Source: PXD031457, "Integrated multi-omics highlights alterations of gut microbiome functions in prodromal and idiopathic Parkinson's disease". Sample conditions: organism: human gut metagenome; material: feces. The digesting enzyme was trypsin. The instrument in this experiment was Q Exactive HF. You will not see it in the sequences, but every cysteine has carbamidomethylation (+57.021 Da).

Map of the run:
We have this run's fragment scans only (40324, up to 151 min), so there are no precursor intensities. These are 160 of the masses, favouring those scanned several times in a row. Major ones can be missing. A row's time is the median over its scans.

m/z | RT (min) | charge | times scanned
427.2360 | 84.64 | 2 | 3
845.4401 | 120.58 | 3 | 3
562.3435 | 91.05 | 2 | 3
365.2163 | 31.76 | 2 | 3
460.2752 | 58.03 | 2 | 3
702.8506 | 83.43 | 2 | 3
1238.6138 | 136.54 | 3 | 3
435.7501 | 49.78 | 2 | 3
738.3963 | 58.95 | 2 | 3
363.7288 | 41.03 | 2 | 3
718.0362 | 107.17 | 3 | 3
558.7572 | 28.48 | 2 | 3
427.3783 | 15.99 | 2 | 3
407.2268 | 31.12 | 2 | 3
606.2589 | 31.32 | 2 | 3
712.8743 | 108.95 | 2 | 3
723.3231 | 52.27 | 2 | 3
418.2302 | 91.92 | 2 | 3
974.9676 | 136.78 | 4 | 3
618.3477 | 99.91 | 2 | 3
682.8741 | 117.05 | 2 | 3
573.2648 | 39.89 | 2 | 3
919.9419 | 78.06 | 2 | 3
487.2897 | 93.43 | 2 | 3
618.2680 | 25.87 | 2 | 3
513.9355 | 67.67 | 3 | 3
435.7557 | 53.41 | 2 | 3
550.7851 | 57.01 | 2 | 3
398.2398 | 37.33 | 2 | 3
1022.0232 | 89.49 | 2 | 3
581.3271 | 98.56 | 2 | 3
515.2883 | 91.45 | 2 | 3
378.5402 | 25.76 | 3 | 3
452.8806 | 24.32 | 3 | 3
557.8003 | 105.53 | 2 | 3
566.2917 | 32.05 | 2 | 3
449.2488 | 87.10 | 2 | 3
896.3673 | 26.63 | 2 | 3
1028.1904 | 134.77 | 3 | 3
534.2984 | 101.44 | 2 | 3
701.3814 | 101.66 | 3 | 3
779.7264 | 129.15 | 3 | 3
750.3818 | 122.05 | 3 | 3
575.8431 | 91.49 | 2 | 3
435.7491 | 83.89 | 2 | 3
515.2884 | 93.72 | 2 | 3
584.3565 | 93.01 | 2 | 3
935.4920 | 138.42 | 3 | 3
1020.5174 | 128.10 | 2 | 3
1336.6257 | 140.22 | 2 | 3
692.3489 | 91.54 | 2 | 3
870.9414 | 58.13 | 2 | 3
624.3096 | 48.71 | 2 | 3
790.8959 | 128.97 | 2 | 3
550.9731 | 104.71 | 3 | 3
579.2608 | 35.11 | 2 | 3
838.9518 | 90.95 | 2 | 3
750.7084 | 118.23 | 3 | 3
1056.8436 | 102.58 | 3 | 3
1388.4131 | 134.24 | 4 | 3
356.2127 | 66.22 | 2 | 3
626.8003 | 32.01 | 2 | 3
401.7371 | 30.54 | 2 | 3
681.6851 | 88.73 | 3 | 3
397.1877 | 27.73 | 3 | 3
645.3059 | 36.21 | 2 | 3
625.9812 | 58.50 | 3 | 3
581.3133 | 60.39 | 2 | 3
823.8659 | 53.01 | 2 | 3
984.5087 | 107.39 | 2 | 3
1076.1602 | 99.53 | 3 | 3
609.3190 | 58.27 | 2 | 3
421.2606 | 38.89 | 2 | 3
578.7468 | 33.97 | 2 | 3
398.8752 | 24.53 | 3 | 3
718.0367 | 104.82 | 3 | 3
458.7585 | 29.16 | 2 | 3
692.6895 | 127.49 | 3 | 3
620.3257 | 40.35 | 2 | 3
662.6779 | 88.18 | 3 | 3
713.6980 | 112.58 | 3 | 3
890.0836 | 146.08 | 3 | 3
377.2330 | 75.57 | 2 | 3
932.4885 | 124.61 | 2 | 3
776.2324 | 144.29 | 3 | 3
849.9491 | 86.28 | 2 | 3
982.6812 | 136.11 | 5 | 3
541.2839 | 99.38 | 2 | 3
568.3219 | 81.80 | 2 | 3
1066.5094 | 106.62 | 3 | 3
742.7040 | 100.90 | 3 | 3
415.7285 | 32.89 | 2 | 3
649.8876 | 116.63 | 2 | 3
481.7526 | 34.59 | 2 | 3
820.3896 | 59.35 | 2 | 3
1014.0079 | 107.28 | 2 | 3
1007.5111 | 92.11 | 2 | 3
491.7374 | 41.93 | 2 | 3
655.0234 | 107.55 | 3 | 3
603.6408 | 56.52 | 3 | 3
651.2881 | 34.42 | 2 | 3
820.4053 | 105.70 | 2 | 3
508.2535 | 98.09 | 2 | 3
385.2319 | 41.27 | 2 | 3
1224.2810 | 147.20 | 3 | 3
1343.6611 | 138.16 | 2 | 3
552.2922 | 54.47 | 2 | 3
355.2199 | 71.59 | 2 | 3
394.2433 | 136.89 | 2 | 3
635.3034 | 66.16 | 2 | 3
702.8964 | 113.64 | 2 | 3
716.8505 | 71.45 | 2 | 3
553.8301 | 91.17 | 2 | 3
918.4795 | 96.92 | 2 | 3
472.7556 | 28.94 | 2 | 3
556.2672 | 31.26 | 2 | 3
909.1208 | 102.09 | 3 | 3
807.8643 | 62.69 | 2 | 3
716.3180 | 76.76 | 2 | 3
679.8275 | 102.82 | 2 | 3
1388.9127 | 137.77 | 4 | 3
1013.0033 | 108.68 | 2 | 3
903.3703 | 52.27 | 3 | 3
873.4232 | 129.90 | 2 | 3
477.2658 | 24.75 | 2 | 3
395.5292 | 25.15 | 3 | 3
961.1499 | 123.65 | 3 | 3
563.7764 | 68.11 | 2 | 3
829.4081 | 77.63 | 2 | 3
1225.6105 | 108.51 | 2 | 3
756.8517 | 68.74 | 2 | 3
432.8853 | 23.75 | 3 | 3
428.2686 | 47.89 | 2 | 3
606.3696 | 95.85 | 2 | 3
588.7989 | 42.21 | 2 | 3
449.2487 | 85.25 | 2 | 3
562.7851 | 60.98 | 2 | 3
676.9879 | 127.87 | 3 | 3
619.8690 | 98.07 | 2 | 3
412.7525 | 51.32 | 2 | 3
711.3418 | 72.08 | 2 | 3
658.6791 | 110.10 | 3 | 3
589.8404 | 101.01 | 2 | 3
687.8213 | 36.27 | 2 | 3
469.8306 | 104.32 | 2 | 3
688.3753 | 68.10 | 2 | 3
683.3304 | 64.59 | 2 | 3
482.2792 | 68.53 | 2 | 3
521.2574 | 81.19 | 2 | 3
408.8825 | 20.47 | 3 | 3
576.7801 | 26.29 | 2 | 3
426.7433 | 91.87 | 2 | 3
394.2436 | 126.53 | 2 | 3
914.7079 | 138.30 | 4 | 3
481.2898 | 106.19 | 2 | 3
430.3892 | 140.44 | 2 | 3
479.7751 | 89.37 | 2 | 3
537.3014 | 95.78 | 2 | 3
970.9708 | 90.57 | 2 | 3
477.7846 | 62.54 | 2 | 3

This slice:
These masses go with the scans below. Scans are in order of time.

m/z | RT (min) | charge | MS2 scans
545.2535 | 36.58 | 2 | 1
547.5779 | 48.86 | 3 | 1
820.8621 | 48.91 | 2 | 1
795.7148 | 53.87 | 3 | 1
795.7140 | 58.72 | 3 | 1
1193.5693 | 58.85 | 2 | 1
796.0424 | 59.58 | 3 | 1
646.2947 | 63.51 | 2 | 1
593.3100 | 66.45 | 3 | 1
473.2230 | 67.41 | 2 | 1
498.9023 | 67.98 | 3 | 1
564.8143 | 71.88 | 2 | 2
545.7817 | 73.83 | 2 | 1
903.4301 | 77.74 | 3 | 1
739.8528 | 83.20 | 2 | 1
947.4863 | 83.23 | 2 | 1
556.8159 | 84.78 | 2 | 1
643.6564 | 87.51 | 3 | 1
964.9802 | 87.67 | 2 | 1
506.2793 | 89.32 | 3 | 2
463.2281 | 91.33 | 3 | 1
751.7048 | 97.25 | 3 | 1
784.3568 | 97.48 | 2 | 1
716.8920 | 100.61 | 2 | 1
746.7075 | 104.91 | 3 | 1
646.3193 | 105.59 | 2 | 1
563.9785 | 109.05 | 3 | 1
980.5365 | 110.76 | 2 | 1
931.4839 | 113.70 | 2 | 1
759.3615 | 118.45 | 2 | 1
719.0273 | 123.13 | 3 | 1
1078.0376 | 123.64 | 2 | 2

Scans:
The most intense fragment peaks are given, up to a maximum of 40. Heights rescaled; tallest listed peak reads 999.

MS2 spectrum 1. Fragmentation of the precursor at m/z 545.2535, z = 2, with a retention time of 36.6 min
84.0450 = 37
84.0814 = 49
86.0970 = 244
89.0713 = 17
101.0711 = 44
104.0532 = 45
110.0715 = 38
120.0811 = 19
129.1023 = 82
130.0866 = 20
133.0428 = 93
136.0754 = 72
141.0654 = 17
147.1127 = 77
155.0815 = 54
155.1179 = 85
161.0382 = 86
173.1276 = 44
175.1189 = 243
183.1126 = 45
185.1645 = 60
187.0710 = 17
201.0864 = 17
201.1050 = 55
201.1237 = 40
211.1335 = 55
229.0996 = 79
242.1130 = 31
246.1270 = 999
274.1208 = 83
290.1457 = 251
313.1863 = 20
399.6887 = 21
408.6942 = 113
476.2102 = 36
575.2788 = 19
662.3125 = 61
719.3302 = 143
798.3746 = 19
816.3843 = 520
Fragment ions:
ion	m/z
y1	175.1189
y2	290.1457
y4	476.2102
y5	575.2788
y6	662.3125
y7	719.3302
y8	816.3843
y8++	408.6942
b2	274.1208
y8-H2O	798.3746
y8-H2O++	399.6887
a1	133.0428
a2	246.1270
PG internal	155.0815
AD internal	187.0710
PGS internal	242.1130
immonium L/I	86.0970
Best match: CIPGSVADDR 99%

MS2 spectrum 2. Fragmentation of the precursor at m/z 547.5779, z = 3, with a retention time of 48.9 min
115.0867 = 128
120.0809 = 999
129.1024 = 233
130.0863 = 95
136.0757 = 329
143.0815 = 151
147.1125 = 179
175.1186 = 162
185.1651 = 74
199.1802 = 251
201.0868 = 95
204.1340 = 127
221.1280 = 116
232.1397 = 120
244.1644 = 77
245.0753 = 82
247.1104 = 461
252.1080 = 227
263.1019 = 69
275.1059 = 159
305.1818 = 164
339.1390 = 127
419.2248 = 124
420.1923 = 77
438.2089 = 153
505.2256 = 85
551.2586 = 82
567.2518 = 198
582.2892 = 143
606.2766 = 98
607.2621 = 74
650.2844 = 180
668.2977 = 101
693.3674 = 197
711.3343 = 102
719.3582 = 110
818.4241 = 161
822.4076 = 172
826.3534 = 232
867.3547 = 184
Fragment ions:
ion	m/z
y1	147.1125
y2	204.1340
y3	305.1818
y4	419.2248
y5	582.2892
y6	711.3343
y7	826.3534
b2	252.1080
b3	339.1390
b4	438.2089
b5	567.2518
b6	668.2977
y1-H2O	129.1024
y1-NH3	130.0863
b6-H2O	650.2844
DE internal	245.0753
FD internal	263.1019
immonium F	120.0809
immonium Y	136.0757
Best match: HNSVETFDEYNTGK 99%

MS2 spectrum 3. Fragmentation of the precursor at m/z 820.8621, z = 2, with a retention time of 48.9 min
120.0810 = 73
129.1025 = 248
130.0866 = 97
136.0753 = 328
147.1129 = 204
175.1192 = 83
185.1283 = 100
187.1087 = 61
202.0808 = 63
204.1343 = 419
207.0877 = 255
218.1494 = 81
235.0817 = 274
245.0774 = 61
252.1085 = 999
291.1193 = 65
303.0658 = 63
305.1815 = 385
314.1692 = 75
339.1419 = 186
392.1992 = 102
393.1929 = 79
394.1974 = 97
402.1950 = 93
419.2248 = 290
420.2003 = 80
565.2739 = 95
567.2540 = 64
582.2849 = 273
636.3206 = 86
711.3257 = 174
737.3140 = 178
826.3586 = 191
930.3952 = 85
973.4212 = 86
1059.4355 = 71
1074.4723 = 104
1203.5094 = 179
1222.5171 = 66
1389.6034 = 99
Same neutral mass as scan 2, at another charge and at about the same time. Shared peaks include scan 2's b5, y1, y2, y3, y4, y5, y6 and y7.
Fragment ions:
ion	m/z
y1	147.1129
y2	204.1343
y3	305.1815
y4	419.2248
y5	582.2849
y6	711.3257
y7	826.3586
y8	973.4212
y9	1074.4723
y10	1203.5094
y12	1389.6034
b2	252.1085
b3	339.1419
b5	567.2540
b8	930.3952
b9	1059.4355
b10	1222.5171
y1-H2O	129.1025
y1-NH3	130.0866
y2-NH3	187.1087
y4-NH3	402.1950
b2-NH3	235.0817
b4-H2O	420.2003
NS internal	202.0808
DE internal	245.0774
immonium F	120.0810
immonium Y	136.0753
Best match: HNSVETFDEYNTGK 99%

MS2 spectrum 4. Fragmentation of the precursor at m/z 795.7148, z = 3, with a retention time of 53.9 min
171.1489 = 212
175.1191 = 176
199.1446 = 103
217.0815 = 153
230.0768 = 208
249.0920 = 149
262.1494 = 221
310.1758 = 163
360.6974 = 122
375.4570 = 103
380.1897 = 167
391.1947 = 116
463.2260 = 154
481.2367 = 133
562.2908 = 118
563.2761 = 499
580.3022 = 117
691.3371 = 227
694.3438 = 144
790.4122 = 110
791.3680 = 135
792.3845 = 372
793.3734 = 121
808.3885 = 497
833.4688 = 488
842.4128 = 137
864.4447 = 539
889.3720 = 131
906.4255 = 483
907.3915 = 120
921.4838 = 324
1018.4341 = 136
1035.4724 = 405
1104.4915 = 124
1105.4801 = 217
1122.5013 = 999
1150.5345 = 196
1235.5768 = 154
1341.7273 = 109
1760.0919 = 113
Fragment ions:
ion	m/z
y1	175.1191
y2	262.1494
y3	391.1947
y5	563.2761
y6	691.3371
y7	792.3845
y8	906.4255
y9	1035.4724
y10	1122.5013
y11	1235.5768
b3	380.1897
b4	481.2367
b5	580.3022
b6	694.3438
b7	808.3885
b8	921.4838
b10	1150.5345
y9-NH3	1018.4341
y10-H2O	1104.4915
y10-NH3	1105.4801
b4-H2O	463.2260
b5-H2O	562.2908
b7-NH3	791.3680
SE internal	217.0815
DN internal	230.0768
Best match: LEHTVNNLDNISENTQTAESR 99%

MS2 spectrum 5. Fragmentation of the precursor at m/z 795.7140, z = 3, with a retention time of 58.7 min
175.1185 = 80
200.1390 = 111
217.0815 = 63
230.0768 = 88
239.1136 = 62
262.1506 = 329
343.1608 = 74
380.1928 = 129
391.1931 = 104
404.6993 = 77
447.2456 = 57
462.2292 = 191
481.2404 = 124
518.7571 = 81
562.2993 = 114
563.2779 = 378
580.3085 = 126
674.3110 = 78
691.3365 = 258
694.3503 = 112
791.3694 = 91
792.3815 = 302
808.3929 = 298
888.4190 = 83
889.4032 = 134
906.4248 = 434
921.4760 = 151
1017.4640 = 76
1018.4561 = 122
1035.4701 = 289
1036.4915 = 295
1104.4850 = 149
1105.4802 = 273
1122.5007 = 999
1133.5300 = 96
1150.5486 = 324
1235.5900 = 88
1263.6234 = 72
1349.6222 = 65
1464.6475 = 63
Same precursor as scan 4, but 5 min later. Shared peaks include scan 4's y3, y5, y6, y7, y8, y9, y10 and y11.
Fragment ions:
ion	m/z
y1	175.1185
y2	262.1506
y3	391.1931
y4	462.2292
y5	563.2779
y6	691.3365
y7	792.3815
y8	906.4248
y9	1035.4701
y10	1122.5007
y11	1235.5900
y12	1349.6222
y13	1464.6475
b3	380.1928
b4	481.2404
b5	580.3085
b6	694.3503
b7	808.3929
b7++	404.6993
b8	921.4760
b9++	518.7571
b10	1150.5486
b11	1263.6234
y6-NH3	674.3110
y8-H2O	888.4190
y8-NH3	889.4032
y9-H2O	1017.4640
y10-H2O	1104.4850
y10-NH3	1105.4802
b5-H2O	562.2993
b7-NH3	791.3694
b10-NH3	1133.5300
SE internal	217.0815
DN internal	230.0768
HT internal	239.1136
NLD internal	343.1608
Best match: LEHTVNNLDNISENTQTAESR 99%

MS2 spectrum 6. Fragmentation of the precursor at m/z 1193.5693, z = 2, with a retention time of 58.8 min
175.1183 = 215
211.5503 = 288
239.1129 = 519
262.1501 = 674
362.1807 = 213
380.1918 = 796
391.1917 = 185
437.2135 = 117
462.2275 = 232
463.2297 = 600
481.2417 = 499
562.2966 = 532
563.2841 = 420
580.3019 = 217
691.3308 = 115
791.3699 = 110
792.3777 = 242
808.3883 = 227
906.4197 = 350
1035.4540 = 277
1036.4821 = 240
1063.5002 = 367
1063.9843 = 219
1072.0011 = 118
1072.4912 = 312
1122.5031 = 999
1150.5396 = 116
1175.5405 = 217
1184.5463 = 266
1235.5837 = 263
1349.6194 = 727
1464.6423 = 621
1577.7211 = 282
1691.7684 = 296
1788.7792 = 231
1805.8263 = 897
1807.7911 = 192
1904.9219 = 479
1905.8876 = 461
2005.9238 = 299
Fragment ions:
ion	m/z
y1	175.1183
y2	262.1501
y3	391.1917
y4	462.2275
y5	563.2841
y6	691.3308
y7	792.3777
y8	906.4197
y9	1035.4540
y10	1122.5031
y11	1235.5837
y12	1349.6194
y13	1464.6423
y14	1577.7211
y15	1691.7684
y16	1805.8263
y17	1904.9219
y18	2005.9238
y19++	1072.0011
b3	380.1918
b4	481.2417
b5	580.3019
b7	808.3883
b9	1036.4821
b10	1150.5396
y16-NH3	1788.7792
y19-NH3++	1063.5002
b3-H2O	362.1807
b4-H2O	463.2297
b5-H2O	562.2966
b7-NH3	791.3699
b17-H2O	1905.8876
parent-NH3++	1184.5463
HT internal	239.1129
y19-NH3++ 13C	1063.9843
y19++ 13C	1072.4912
Best match: LEHTVNNLDNISENTQTAESR with an M+1 precursor 99%

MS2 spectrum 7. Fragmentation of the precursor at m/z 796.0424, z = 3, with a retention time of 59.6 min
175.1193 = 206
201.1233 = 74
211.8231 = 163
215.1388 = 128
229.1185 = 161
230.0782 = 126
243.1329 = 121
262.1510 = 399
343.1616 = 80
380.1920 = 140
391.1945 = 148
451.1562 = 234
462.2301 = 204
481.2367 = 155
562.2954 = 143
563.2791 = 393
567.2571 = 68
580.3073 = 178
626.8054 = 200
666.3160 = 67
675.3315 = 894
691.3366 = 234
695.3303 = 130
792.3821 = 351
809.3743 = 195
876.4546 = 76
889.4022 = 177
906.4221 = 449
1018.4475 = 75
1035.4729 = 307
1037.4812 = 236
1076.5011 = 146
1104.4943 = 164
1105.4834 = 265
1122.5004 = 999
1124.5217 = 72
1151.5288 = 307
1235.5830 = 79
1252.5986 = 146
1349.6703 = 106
Against scan 4, this peptide measures about 0.98 Da heavier. Shared peaks include scan 4's y3, y5, y6, y7, y8, y9, y10 and y11. Shifted by that mass: scan 4's b6 to 695.3303, b7 to 809.3743, b10 to 1151.5288.
Fragment ions:
ion	m/z
y1	175.1193
y2	262.1510
y3	391.1945
y4	462.2301
y5	563.2791
y6	691.3366
y7	792.3821
y8	906.4221
y9	1035.4729
y10	1122.5004
y11	1235.5830
y12++	675.3315
b2	243.1329
b3	380.1920
b4	481.2367
b5	580.3073
b6	695.3303
b7	809.3743
b9	1037.4812
b10	1151.5288
y8-NH3	889.4022
y9-NH3	1018.4475
y10-H2O	1104.4943
y10-NH3	1105.4834
y12-H2O++	666.3160
b5-H2O	562.2954
b10-H2O++	567.2571
a2	215.1388
TV internal	201.1233
LD internal	229.1185
N[Deamidated]N internal	230.0782
N[Deamidated]NL internal	343.1616
Best match: LEHTVN[Deamidated]NLDNISENTQTAESR 80%; else LEHTVNN[Deamidated]LDNISENTQTAESR 15%
The peaks do not settle the modification site.

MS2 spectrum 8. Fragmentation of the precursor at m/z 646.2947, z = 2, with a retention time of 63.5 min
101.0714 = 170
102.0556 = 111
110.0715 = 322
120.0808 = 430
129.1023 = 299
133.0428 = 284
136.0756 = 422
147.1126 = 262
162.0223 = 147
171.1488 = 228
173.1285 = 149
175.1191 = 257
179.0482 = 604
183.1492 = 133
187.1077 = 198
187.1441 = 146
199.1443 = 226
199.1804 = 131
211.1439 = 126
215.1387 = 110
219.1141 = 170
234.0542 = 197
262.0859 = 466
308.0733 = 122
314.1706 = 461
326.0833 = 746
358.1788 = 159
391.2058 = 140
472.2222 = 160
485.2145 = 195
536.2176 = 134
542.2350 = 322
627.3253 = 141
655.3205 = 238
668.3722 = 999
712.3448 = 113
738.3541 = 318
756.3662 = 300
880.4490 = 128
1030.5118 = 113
Fragment ions:
ion	m/z
y1	179.0482
y2	326.0833
y4	536.2176
b2	219.1141
b4	485.2145
b5	542.2350
b6	655.3205
b7	756.3662
y2-CH4SO	262.0859
y2-H2O	308.0733
y4-CH4SO	472.2222
b7-H2O	738.3541
a6	627.3253
PIM[Oxidation] internal	358.1788
immonium E	102.0556
immonium H	110.0715
immonium F	120.0808
immonium C(cam)	133.0428
Best match: AFEHGITPIM[Oxidation]C 99%

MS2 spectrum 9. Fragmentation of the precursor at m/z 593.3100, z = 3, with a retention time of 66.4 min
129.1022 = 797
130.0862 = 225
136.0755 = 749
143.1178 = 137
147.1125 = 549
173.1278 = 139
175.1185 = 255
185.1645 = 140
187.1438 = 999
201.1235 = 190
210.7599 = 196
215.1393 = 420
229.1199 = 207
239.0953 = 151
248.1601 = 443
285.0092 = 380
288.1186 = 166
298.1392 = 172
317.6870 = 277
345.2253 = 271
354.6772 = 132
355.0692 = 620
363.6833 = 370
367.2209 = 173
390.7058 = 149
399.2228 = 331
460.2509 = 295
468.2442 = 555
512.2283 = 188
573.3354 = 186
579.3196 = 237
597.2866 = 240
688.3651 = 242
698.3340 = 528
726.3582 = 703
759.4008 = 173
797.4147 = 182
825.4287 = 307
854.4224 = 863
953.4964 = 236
Fragment ions:
ion	m/z
y1	147.1125
y2	248.1601
y4	468.2442
y5	597.2866
y6	698.3340
y8	854.4224
y9	953.4964
b2	215.1393
b5	579.3196
b6	726.3582
b6++	363.6833
b7	825.4287
y1-H2O	129.1022
y1-NH3	130.0862
b6-H2O++	354.6772
a2	187.1438
VT-CO internal	173.1278
VT internal	201.1235
TEG internal	288.1186
IHNM[Oxidation] internal	512.2283
immonium Y	136.0755
Best match: TLIHNM[Oxidation]VVGVTEGYTK 99%

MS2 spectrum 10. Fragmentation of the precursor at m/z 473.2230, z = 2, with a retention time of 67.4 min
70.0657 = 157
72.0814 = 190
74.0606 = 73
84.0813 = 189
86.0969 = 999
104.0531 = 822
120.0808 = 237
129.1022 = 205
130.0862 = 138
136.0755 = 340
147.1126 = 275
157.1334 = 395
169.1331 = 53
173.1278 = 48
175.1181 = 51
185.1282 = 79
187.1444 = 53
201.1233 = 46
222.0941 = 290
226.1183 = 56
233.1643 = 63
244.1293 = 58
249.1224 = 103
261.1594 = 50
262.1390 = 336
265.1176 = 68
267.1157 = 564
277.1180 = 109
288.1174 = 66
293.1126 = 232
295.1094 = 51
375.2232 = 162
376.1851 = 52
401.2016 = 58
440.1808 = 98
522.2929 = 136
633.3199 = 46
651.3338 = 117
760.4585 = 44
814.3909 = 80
Fragment ions:
ion	m/z
y1	147.1126
y2	262.1390
y3	375.2232
y4	522.2929
y5	651.3338
y6	814.3909
b2	295.1094
y1-H2O	129.1022
y1-NH3	130.0862
y2-H2O	244.1293
y5-H2O	633.3199
a2	267.1157
FL-CO internal	233.1643
EF-CO internal	249.1224
FL internal	261.1594
YE-CO internal	265.1176
EF internal	277.1180
YE internal	293.1126
FLD internal	376.1851
YEF internal	440.1808
immonium K-NH3	84.0813
immonium L/I	86.0969
immonium M	104.0531
immonium F	120.0808
immonium Y	136.0755
Best match: MYEFLDK 95%

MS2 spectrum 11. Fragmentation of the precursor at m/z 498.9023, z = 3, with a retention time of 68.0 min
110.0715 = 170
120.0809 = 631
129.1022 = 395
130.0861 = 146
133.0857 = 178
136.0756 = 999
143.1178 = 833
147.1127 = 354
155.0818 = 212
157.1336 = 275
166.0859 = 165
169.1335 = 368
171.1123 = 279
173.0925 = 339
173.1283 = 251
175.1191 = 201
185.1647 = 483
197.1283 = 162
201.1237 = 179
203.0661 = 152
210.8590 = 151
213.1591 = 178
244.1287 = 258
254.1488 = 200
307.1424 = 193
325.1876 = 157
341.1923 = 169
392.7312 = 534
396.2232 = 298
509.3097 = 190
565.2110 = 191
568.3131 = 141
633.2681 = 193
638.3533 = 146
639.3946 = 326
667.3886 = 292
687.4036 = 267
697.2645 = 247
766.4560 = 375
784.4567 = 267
Fragment ions:
ion	m/z
y1	147.1127
y2	307.1424
y5	697.2645
b2	171.1123
y1-H2O	129.1022
y1-NH3	130.0861
y4-NH3	565.2110
y5-CH4SO	633.2681
b3-H2O	254.1488
b4-H2O	325.1876
b5-H2O	396.2232
b6-H2O	509.3097
b7-H2O	638.3533
a2	143.1178
TAA internal	244.1287
Best match: GLTAAIEAADQM[Oxidation]CK 90%

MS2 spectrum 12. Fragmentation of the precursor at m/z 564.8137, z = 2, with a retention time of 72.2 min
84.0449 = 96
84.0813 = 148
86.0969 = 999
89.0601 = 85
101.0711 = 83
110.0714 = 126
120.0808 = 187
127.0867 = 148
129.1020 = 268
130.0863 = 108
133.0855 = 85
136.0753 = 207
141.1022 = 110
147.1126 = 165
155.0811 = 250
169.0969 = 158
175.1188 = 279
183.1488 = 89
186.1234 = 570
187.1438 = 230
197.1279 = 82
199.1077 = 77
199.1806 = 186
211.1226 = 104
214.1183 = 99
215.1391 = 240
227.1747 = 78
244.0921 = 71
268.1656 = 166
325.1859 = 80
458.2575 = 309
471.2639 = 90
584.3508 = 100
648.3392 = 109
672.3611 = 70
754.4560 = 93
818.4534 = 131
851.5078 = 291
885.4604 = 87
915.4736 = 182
Fragment ions:
ion	m/z
y1	175.1188
y8	818.4534
y9++	458.2575
b2	214.1183
y5-CH4SO	471.2639
y6-CH4SO	584.3508
y8-CH4SO	754.4560
y9-CH4SO	851.5078
a2	186.1234
PGL internal	268.1656
immonium L/I	86.0969
Best match: NVPGLLM[Oxidation]AAAR 90%

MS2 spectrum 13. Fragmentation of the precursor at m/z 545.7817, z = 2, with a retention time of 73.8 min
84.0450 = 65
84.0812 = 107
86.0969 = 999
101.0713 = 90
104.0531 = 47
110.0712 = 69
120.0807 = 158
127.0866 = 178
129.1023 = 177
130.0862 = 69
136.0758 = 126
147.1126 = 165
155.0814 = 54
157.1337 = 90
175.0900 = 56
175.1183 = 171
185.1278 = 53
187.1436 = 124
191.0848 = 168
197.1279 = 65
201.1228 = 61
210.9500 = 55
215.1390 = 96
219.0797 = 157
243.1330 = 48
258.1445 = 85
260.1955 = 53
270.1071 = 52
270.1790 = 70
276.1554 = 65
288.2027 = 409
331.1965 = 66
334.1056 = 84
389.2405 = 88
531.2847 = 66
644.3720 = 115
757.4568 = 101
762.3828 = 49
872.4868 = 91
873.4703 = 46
Fragment ions:
ion	m/z
y1	175.1183
y2	288.2027
y4	531.2847
y5	644.3720
y6	757.4568
y7	872.4868
b2	219.0797
b3	334.1056
b2-CH4SO	155.0814
b3-CH4SO	270.1071
a2	191.0848
immonium Q-NH3	84.0450
immonium L/I	86.0969
immonium Q	101.0713
immonium M	104.0531
Best match: M[Oxidation]ADILQDIR 99%

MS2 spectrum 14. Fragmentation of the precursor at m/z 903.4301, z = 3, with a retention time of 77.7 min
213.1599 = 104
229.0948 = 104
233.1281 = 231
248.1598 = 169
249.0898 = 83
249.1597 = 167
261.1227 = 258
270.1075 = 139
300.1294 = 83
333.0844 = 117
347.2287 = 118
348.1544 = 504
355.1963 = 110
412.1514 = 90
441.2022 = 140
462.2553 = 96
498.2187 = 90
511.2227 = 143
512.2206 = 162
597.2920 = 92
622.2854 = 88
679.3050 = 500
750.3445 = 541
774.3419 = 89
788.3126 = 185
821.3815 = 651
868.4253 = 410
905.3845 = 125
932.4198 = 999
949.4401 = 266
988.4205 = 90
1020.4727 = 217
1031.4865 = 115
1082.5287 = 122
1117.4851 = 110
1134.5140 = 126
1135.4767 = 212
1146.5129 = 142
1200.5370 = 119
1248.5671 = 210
Fragment ions:
ion	m/z
y2	248.1598
y3	347.2287
y4	462.2553
y5	622.2854
y6	679.3050
y7	750.3445
y8	821.3815
y9	949.4401
y10	1020.4727
y11	1134.5140
y12	1248.5671
b2	213.1599
y9-NH3	932.4198
y11-NH3	1117.4851
NN internal	229.0948
PY-CO internal	233.1281
PY internal	261.1227
NNA internal	300.1294
GCD internal	333.0844
PYS internal	348.1544
Best match: LVPYSPGCGSVTEINNAQAAGCDVTK 90%

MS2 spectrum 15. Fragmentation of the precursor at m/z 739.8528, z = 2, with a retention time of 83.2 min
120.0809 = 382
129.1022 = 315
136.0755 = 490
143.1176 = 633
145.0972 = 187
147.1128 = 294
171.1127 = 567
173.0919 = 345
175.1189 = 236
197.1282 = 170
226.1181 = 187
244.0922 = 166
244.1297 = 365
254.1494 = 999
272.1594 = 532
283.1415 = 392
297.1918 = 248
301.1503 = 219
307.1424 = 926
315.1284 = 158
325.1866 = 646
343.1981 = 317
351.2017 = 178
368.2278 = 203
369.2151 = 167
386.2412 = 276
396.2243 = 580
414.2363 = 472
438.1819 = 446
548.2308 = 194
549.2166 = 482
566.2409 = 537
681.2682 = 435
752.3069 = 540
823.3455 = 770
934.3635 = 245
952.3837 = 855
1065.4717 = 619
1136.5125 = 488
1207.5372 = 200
Against scan 11, this peptide measures about 15.99 Da lighter. The peaks in common include that scan's b2, y1 and y2. Moved by the same mass: that scan's y5 to 681.2682.
Fragment ions:
ion	m/z
y1	147.1128
y2	307.1424
y3	438.1819
y4	566.2409
y5	681.2682
y6	752.3069
y7	823.3455
y8	952.3837
y9	1065.4717
y10	1136.5125
y11	1207.5372
b2	171.1127
b3	272.1594
b4	343.1981
b5	414.2363
y1-H2O	129.1022
y4-H2O	548.2308
y4-NH3	549.2166
y8-H2O	934.3635
b3-H2O	254.1494
b4-H2O	325.1866
b5-H2O	396.2243
a2	143.1176
a5	386.2412
TA-CO internal	145.0972
TA internal	173.0919
TAA-H2O internal	226.1181
DQ internal	244.0922
TAA internal	244.1297
ADQ internal	315.1284
Best match: GLTAAIEAADQMCK 99%

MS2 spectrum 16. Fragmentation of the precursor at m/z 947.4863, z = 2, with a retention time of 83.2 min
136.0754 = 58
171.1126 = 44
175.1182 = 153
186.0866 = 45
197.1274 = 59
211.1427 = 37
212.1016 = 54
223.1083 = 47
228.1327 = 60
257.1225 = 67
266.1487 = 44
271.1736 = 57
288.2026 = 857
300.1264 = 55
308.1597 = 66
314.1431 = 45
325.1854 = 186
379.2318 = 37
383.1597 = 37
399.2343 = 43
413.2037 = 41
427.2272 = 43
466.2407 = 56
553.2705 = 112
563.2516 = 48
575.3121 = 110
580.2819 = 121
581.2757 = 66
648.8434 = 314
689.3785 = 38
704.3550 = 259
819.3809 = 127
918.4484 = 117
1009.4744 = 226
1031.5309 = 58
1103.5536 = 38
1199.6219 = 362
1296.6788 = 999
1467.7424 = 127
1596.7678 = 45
Fragment ions:
ion	m/z
y1	175.1182
y2	288.2026
y5	575.3121
y6	704.3550
y7	819.3809
y8	918.4484
y9	1031.5309
y11	1199.6219
y12	1296.6788
y12++	648.8434
y14	1467.7424
b2	171.1126
b3	228.1327
b6	427.2272
y2-NH3	271.1736
b7-H2O	466.2407
b8-H2O	580.2819
a6	399.2343
GAG internal	186.0866
NP internal	212.1016
GAGA internal	257.1225
PPA internal	266.1487
GAGN internal	300.1264
PPAL internal	379.2318
b8-H2O 13C	581.2757
Best match: GIGAGAGNPPALVDETADIR 99%

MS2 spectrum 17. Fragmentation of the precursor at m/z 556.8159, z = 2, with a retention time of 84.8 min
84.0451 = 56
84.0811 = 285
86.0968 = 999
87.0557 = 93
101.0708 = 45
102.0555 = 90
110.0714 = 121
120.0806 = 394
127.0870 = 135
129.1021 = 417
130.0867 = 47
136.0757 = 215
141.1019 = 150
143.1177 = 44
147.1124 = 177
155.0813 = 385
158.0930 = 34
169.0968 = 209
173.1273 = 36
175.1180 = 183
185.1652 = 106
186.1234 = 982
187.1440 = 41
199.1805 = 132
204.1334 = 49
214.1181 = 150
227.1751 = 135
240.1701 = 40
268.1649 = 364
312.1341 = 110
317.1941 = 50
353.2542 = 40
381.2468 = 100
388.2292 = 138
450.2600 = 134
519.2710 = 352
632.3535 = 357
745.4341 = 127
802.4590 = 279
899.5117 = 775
Compared with scan 12, the neutral mass is about 16.00 Da lighter. Shared peaks include scan 12's b2 and y1. Shifted by that mass, divided by the ion's charge: that scan's y8 to 802.4590, y9++ to 450.2600.
Fragment ions:
ion	m/z
y1	175.1180
y3	317.1941
y4	388.2292
y5	519.2710
y6	632.3535
y7	745.4341
y8	802.4590
y9	899.5117
y9++	450.2600
b2	214.1181
y1-NH3	158.0930
a1	87.0557
a2	186.1234
PG-CO internal	127.0870
PG internal	155.0813
LL-CO internal	199.1805
LL internal	227.1751
PGL internal	268.1649
PGLL internal	381.2468
immonium L/I	86.0968
Best match: NVPGLLMAAAR 99%

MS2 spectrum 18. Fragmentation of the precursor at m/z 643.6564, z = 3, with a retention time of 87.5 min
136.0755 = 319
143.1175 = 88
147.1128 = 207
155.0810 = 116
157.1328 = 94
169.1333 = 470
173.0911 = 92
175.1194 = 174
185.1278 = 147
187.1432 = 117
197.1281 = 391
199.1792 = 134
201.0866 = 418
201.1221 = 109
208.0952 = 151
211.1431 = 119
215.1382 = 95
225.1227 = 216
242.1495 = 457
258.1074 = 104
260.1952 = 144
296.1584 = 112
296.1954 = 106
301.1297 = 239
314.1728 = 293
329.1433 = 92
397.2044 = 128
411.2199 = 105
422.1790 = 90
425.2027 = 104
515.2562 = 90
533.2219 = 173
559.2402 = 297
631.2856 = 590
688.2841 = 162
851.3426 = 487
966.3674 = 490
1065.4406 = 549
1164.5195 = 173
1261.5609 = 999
Fragment ions:
ion	m/z
y1	175.1194
y3	422.1790
y4	559.2402
y5	688.2841
y6	851.3426
y7	966.3674
y8	1065.4406
y8++	533.2219
y9	1164.5195
y10	1261.5609
y10++	631.2856
b2	242.1495
b2-NH3	225.1227
b4-NH3	425.2027
AL-CO internal	157.1328
PV-CO internal	169.1333
EA-CO internal	173.0911
AL internal	185.1278
PV internal	197.1281
EA internal	201.0866
LP internal	211.1431
QE internal	258.1074
EAL-H2O internal	296.1584
PVV internal	296.1954
EAL internal	314.1728
QEA internal	329.1433
PVVD internal	411.2199
immonium Y	136.0755
Best match: LQEALLPVVDYEHCSR 99%

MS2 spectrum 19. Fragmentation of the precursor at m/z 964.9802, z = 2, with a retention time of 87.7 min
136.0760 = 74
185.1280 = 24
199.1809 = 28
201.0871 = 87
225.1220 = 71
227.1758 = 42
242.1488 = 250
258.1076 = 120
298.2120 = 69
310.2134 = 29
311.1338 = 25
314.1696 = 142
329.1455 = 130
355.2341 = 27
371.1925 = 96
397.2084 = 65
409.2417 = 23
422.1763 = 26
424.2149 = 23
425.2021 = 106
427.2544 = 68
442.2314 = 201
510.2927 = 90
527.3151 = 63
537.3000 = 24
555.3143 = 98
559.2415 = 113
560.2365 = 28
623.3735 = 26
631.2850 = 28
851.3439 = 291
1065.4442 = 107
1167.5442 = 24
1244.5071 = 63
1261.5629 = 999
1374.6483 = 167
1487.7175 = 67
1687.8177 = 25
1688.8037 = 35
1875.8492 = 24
Same neutral mass as scan 18, in a different charge state and at about the same time. Recurring here: that scan's b2, y3, y4, y6, y8, y10 and y10++.
Fragment ions:
ion	m/z
y3	422.1763
y4	559.2415
y6	851.3439
y8	1065.4442
y10	1261.5629
y10++	631.2850
y11	1374.6483
y12	1487.7175
y14	1687.8177
b2	242.1488
b3	371.1925
b4	442.2314
b5	555.3143
b2-NH3	225.1220
b4-H2O	424.2149
b4-NH3	425.2021
b5-H2O	537.3000
a5	527.3151
AL internal	185.1280
LL-CO internal	199.1809
EA internal	201.0871
LL internal	227.1758
QE internal	258.1076
ALL internal	298.2120
LPV internal	310.2134
QEA-H2O internal	311.1338
EAL internal	314.1696
QEA internal	329.1455
EALL internal	427.2544
immonium Y	136.0760
y4 13C	560.2365
y14 13C	1688.8037
Best match: LQEALLPVVDYEHCSR 99%

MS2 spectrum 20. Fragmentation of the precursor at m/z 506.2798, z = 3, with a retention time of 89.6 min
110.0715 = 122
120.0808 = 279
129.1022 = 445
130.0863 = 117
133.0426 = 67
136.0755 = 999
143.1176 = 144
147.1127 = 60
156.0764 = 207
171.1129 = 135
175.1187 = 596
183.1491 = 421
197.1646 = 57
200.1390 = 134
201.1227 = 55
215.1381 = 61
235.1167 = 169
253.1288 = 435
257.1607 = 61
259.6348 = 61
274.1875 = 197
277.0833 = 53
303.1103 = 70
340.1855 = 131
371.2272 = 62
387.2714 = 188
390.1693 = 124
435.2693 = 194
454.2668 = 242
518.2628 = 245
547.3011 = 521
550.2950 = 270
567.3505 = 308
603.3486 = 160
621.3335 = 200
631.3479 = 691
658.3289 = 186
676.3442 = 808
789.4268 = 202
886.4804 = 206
Fragment ions:
ion	m/z
y1	175.1187
y2	274.1875
y3	387.2714
y4	547.3011
y5	676.3442
y6	789.4268
y7	886.4804
b3	371.2272
b4	518.2628
b4++	259.6348
b5	631.3479
y2-NH3	257.1607
y5-H2O	658.3289
b4-CH4SO	454.2668
b5-CH4SO	567.3505
a5	603.3486
EM[Oxidation] internal	277.0833
PIE internal	340.1855
LEM[Oxidation] internal	390.1693
immonium C(cam)	133.0426
Best match: KLEM[Oxidation]LPIECIVR 99%

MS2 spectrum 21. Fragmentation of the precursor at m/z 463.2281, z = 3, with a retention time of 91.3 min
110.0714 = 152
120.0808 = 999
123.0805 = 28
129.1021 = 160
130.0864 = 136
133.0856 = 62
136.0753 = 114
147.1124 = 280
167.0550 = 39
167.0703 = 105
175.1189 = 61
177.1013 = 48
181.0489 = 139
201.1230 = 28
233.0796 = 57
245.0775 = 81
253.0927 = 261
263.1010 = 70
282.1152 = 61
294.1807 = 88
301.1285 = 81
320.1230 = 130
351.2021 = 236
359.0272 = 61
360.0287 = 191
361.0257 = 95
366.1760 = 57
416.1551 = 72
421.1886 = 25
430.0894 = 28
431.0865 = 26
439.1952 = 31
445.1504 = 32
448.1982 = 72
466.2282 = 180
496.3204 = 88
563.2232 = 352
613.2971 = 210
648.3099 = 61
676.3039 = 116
Fragment ions:
ion	m/z
y1	147.1124
y2	294.1807
y3	351.2021
y4	466.2282
y5	613.2971
b3	448.1982
b4	563.2232
b4++	282.1152
b5	676.3039
y1-H2O	129.1021
y1-NH3	130.0864
a5	648.3099
HD internal	253.0927
FD internal	263.1010
YH internal	301.1285
FDG internal	320.1230
HDI internal	366.1760
YHD internal	416.1551
immonium H	110.0714
immonium F	120.0808
immonium Y	136.0753
Best match: FYHDIVFDGFK 99%

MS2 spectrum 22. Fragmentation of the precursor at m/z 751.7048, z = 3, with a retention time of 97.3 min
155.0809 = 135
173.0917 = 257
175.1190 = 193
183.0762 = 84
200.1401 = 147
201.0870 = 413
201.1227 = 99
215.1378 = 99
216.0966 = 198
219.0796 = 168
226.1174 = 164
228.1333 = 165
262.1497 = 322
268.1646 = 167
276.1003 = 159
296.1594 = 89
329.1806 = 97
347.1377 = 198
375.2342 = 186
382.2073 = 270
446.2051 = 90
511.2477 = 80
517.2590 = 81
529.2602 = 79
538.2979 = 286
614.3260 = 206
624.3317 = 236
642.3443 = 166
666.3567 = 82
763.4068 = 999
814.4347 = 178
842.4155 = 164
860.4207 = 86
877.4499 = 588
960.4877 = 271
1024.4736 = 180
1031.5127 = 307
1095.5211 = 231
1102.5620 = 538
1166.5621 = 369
Fragment ions:
ion	m/z
y1	175.1190
y2	262.1497
y3	375.2342
y4	538.2979
y5	666.3567
y6	763.4068
y6++	382.2073
y7	877.4499
y9	1095.5211
y10	1166.5621
b2	201.0870
b5	529.2602
b6	642.3443
b8	860.4207
y8-CH4SO	960.4877
y9-CH4SO	1031.5127
y10-CH4SO	1102.5620
b2-H2O	183.0762
b3-H2O	296.1594
b5-H2O	511.2477
b6-H2O	624.3317
a2	173.0917
NI-CO internal	200.1401
IS internal	201.1227
IT internal	215.1378
TN internal	216.0966
AM[Oxidation] internal	219.0796
PQ internal	226.1174
NI internal	228.1333
M[Oxidation]Q internal	276.1003
ITN internal	329.1806
AM[Oxidation]Q internal	347.1377
NIAM[Oxidation] internal	446.2051
Best match: EAITNIAM[Oxidation]QVAAM[Oxidation]NPQYISR 99%

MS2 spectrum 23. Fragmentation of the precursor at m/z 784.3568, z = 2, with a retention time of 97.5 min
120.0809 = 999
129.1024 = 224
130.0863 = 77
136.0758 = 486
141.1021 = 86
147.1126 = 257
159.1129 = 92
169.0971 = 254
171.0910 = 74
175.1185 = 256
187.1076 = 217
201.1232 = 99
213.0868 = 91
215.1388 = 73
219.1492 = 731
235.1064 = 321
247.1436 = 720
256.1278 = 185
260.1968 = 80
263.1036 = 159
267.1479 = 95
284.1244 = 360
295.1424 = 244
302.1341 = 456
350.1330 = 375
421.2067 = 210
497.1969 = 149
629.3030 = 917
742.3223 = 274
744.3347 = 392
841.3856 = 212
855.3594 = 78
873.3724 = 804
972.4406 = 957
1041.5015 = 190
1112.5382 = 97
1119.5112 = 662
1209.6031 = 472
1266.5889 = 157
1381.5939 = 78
Fragment ions:
ion	m/z
y1	175.1185
y5	629.3030
y6	744.3347
y7	873.3724
y8	972.4406
y9	1119.5112
y11	1381.5939
b2	187.1076
b3	302.1341
y7-H2O	855.3594
b2-H2O	169.0971
b3-H2O	284.1244
a2	159.1129
DF-CO internal	235.1064
DF internal	263.1036
FF-CO internal	267.1479
FF internal	295.1424
SDF internal	350.1330
SDFF internal	497.1969
immonium F	120.0809
immonium Y	136.0758
Best match: VSDFFVEDGSYFR 99%
Apparently also in the isolation window: VFIPASLVSDTYEK [z=2] - y1 147.1126, b2 247.1436, y6 742.3223, y7 841.3856, y9 1041.5015, y10 1112.5382, y11 1209.6031

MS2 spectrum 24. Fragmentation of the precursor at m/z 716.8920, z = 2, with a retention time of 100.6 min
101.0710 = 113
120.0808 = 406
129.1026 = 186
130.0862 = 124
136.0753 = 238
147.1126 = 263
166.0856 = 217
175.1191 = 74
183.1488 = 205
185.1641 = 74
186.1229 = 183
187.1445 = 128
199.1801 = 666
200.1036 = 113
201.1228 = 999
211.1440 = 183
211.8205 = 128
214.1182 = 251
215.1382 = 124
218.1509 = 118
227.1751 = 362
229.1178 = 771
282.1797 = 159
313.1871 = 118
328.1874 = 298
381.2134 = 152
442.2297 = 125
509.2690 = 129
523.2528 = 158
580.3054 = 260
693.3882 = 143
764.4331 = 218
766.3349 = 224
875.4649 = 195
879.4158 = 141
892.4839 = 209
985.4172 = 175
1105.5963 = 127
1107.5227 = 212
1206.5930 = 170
Fragment ions:
ion	m/z
y1	147.1126
y2	218.1509
y3	381.2134
y4	509.2690
y5	580.3054
y6	693.3882
y7	764.4331
y8	892.4839
y10	1105.5963
b2	229.1178
b3	328.1874
b4	442.2297
y1-H2O	129.1026
y1-NH3	130.0862
y8-NH3	875.4649
a2	201.1228
VN-CO internal	186.1229
QA internal	200.1036
VN internal	214.1182
VNV internal	313.1871
immonium Q	101.0710
immonium Y	136.0753
Best match: DLVNVQALAQYAK 99%

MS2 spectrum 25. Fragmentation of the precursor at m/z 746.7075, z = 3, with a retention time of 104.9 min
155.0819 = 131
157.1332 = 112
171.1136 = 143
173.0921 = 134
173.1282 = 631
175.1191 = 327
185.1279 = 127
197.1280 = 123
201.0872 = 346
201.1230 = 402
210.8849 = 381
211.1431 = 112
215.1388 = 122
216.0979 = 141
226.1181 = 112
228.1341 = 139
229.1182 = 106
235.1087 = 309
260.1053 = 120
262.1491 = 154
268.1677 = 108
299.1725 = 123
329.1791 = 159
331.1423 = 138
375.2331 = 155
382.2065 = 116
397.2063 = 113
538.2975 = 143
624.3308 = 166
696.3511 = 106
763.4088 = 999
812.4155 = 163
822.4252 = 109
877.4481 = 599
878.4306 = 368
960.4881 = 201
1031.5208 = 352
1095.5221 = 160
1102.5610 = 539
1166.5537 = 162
Fragment ions:
ion	m/z
y1	175.1191
y2	262.1491
y3	375.2331
y4	538.2975
y6	763.4088
y6++	382.2065
y7	877.4481
y9	1095.5221
y10	1166.5537
b2	201.0872
y8-CH4SO	960.4881
y9-CH4SO	1031.5208
y10-CH4SO	1102.5610
b4-H2O	397.2063
b6-H2O	624.3308
b7-NH3	696.3511
a2	173.0921
AI-CO internal	157.1332
VA internal	171.1136
IS-CO internal	173.1282
AI internal	185.1279
IT-H2O internal	197.1280
IS internal	201.1230
IT internal	215.1388
TN internal	216.0979
PQ internal	226.1181
NI internal	228.1341
MQ internal	260.1053
NIA internal	299.1725
ITN internal	329.1791
AMQ internal	331.1423
Best match: EAITNIAMQVAAM[Oxidation]NPQYISR with an M+1 precursor 90%

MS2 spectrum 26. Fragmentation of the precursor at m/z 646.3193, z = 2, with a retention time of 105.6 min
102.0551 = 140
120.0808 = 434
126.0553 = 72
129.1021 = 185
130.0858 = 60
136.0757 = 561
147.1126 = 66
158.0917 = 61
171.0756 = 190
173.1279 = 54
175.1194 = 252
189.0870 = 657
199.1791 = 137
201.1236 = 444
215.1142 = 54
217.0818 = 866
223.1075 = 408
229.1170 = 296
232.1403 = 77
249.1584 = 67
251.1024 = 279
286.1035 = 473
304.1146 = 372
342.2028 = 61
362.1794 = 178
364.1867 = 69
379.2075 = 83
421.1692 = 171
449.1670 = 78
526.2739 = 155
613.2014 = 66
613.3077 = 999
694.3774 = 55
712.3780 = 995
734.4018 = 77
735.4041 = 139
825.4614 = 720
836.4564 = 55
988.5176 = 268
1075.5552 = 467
Fragment ions:
ion	m/z
y1	175.1194
y2	232.1403
y3	379.2075
y4	526.2739
y5	613.3077
y6	712.3780
y7	825.4614
y8	988.5176
y9	1075.5552
b2	217.0818
b3	304.1146
y1-NH3	158.0917
y2-NH3	215.1142
y3-NH3	362.1794
b3-H2O	286.1035
b4-H2O	449.1670
a2	189.0870
SY-CO internal	223.1075
SY internal	251.1024
SYL internal	364.1867
immonium F	120.0808
immonium Y	136.0757
Best match: TDSYLVSFFGR 90%

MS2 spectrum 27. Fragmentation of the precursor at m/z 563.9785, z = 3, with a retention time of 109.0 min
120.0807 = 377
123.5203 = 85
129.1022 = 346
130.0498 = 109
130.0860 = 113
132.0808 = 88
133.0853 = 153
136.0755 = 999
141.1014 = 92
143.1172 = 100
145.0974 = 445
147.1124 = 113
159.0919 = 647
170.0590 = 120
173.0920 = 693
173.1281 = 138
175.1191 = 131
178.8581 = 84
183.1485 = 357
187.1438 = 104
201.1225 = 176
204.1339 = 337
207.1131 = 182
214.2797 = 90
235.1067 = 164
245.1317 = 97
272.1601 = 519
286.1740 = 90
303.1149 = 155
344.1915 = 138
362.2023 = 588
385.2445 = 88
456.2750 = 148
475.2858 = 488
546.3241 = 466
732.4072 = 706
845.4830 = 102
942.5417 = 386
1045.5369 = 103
Fragment ions:
ion	m/z
y1	147.1124
y2	204.1339
y4	362.2023
y5	475.2858
y6	546.3241
y7	732.4072
y8	845.4830
y9	942.5417
b2	173.0920
b3	272.1601
b4	385.2445
y1-H2O	129.1022
y1-NH3	130.0860
y4-H2O	344.1915
a2	145.0974
AY-CO internal	207.1131
AY internal	235.1067
immonium Y	136.0755
immonium W	159.0919
Best match: TAVIAYEPIWAIGTGK 99%

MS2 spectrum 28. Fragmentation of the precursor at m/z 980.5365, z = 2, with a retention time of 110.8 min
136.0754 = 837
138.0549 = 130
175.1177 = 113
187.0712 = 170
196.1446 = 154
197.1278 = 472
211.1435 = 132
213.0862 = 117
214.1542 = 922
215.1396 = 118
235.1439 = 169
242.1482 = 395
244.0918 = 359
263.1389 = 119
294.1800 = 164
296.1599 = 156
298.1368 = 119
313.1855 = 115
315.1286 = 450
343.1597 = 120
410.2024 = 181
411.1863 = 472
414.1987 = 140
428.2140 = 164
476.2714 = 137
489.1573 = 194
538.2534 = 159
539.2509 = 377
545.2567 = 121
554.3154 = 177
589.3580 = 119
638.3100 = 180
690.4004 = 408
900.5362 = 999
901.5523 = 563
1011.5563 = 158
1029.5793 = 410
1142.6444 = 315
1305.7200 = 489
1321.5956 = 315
Fragment ions:
ion	m/z
y4	476.2714
y5	589.3580
y6	690.4004
y8	900.5362
y9	1029.5793
y10	1142.6444
y11	1305.7200
b2	242.1482
b3	313.1855
b4	428.2140
y9-H2O	1011.5563
b3-NH3	296.1599
b4-H2O	410.2024
b4-NH3	411.1863
b5-H2O	538.2534
b5-NH3	539.2509
b6-NH3	638.3100
a2	214.1542
AD internal	187.0712
LT-H2O internal	197.1278
PL internal	211.1435
LT internal	215.1396
VY-CO internal	235.1439
DQ internal	244.0918
VY internal	263.1389
ADQ internal	315.1286
DQV internal	343.1597
ADQV internal	414.1987
PLTLE internal	554.3154
immonium Y	136.0754
y8 13C	901.5523
Best match: QIADQVYIEPLTLESLK 99%

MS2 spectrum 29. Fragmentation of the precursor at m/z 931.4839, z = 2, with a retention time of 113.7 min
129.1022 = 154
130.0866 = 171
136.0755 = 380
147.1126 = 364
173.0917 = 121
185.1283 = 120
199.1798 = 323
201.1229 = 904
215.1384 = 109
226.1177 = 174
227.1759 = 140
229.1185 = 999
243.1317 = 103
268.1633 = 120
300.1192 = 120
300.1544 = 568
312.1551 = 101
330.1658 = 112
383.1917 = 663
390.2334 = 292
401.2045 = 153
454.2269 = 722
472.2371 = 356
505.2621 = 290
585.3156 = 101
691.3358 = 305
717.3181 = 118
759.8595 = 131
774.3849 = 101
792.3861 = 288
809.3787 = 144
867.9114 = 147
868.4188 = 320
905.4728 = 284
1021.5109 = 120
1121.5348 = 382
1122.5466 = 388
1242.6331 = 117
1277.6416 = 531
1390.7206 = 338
Fragment ions:
ion	m/z
y1	147.1126
y11	1277.6416
y12	1390.7206
b2	229.1185
b4	472.2371
b5	585.3156
b9	1121.5348
y1-H2O	129.1022
y1-NH3	130.0866
b4-H2O	454.2269
a2	201.1229
immonium Y	136.0755
b9 13C	1122.5466
Best match: VEKDLRCYGVASSHLK 90%

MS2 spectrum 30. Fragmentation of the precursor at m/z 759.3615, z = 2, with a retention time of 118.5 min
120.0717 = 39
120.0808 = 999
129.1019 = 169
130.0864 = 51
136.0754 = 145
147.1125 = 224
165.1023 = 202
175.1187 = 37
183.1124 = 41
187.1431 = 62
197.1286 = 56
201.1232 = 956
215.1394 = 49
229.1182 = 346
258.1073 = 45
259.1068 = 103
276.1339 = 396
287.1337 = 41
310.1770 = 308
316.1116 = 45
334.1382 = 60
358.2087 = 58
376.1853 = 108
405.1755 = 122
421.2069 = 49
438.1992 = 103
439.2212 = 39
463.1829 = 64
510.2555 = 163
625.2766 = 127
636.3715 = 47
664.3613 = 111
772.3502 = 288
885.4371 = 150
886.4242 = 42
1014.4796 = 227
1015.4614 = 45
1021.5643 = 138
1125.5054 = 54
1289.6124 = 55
Fragment ions:
ion	m/z
y1	147.1125
y2	310.1770
y3	439.2212
y4	510.2555
y5	625.2766
y6	772.3502
y7	885.4371
y8	1014.4796
y10	1289.6124
b2	229.1182
b3	376.1853
y1-H2O	129.1019
y1-NH3	130.0864
y3-H2O	421.2069
y9-NH3	1125.5054
a2	201.1232
QE internal	258.1073
FQ internal	276.1339
DAQ[Deamidated] internal	316.1116
FDA internal	334.1382
FQE internal	405.1755
FDAQ[Deamidated] internal	463.1829
immonium F	120.0808
immonium Y	136.0754
Best match: DIFQEIFDAQ[Deamidated]YK 98%

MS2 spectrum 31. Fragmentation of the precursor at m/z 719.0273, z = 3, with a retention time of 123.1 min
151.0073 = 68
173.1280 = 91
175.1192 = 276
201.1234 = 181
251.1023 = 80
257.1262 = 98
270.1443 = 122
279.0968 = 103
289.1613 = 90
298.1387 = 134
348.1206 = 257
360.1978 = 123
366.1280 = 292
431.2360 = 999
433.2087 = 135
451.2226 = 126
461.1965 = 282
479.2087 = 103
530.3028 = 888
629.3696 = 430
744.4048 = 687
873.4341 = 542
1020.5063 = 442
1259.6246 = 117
Fragment ions:
ion	m/z
y1	175.1192
y2	289.1613
y3	360.1978
y4	431.2360
y5	530.3028
y6	629.3696
y7	744.4048
y8	873.4341
y9	1020.5063
b2	279.0968
b3	366.1280
b4	479.2087
b3-H2O	348.1206
b4-H2O	461.1965
a2	251.1023
a4	451.2226
SL-CO internal	173.1280
SL internal	201.1234
QQ internal	257.1262
Best match: YDSLISSLQQFEDVVAANR 99%

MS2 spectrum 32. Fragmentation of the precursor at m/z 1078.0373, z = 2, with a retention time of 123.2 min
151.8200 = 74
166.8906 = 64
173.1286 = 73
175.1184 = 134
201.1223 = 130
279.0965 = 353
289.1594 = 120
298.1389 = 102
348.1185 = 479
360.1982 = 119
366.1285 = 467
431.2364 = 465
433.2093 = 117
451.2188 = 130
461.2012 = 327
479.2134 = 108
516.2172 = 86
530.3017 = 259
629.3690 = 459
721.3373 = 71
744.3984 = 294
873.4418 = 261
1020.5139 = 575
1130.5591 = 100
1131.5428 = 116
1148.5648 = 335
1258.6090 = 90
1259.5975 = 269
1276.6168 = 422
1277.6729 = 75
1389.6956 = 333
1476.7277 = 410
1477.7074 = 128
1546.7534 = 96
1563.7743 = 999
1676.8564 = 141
Same neutral mass as scan 31, at another charge and at about the same time. Recurring here: that scan's y2, y3, y4, y5, y6, y7, y8 and y9.
Fragment ions:
ion	m/z
y1	175.1184
y2	289.1594
y3	360.1982
y4	431.2364
y5	530.3017
y6	629.3690
y7	744.3984
y8	873.4418
y9	1020.5139
y10	1148.5648
y11	1276.6168
y12	1389.6956
y13	1476.7277
y14	1563.7743
y15	1676.8564
b2	279.0965
b3	366.1285
b4	479.2134
y10-H2O	1130.5591
y10-NH3	1131.5428
y11-H2O	1258.6090
y11-NH3	1259.5975
y14-NH3	1546.7534
b3-H2O	348.1185
b4-H2O	461.2012
a4	451.2188
SL-CO internal	173.1286
SL internal	201.1223
y13 13C	1477.7074
Best match: YDSLISSLQQFEDVVAANR 99%

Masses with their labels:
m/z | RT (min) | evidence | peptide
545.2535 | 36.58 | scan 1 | CIPGSVADDR
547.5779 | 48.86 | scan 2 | HNSVETFDEYNTGK
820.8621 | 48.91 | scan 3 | HNSVETFDEYNTGK
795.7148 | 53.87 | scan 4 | LEHTVNNLDNISENTQTAESR
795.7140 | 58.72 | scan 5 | LEHTVNNLDNISENTQTAESR
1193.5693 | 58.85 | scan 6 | LEHTVNNLDNISENTQTAESR with an M+1 precursor
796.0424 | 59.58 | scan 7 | LEHTVN[Deamidated]NLDNISENTQTAESR (site uncertain)
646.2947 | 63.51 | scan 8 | AFEHGITPIM[Oxidation]C
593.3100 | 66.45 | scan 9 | TLIHNM[Oxidation]VVGVTEGYTK
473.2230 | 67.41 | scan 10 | MYEFLDK
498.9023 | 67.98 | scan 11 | GLTAAIEAADQM[Oxidation]CK
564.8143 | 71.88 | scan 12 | NVPGLLM[Oxidation]AAAR
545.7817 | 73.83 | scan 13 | M[Oxidation]ADILQDIR
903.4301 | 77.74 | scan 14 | LVPYSPGCGSVTEINNAQAAGCDVTK
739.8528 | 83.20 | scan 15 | GLTAAIEAADQMCK
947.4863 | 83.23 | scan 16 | GIGAGAGNPPALVDETADIR
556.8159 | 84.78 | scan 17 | NVPGLLMAAAR
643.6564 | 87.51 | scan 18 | LQEALLPVVDYEHCSR
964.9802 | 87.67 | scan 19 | LQEALLPVVDYEHCSR
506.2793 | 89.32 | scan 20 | KLEM[Oxidation]LPIECIVR
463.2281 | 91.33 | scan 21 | FYHDIVFDGFK
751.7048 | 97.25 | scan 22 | EAITNIAM[Oxidation]QVAAM[Oxidation]NPQYISR
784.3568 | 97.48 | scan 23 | VSDFFVEDGSYFR
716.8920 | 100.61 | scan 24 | DLVNVQALAQYAK
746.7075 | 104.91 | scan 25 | EAITNIAMQVAAM[Oxidation]NPQYISR with an M+1 precursor
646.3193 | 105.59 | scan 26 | TDSYLVSFFGR
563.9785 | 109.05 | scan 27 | TAVIAYEPIWAIGTGK
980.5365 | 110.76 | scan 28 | QIADQVYIEPLTLESLK
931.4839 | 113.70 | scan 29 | VEKDLRCYGVASSHLK
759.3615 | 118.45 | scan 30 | DIFQEIFDAQ[Deamidated]YK
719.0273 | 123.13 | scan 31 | YDSLISSLQQFEDVVAANR
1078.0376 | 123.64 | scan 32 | YDSLISSLQQFEDVVAANR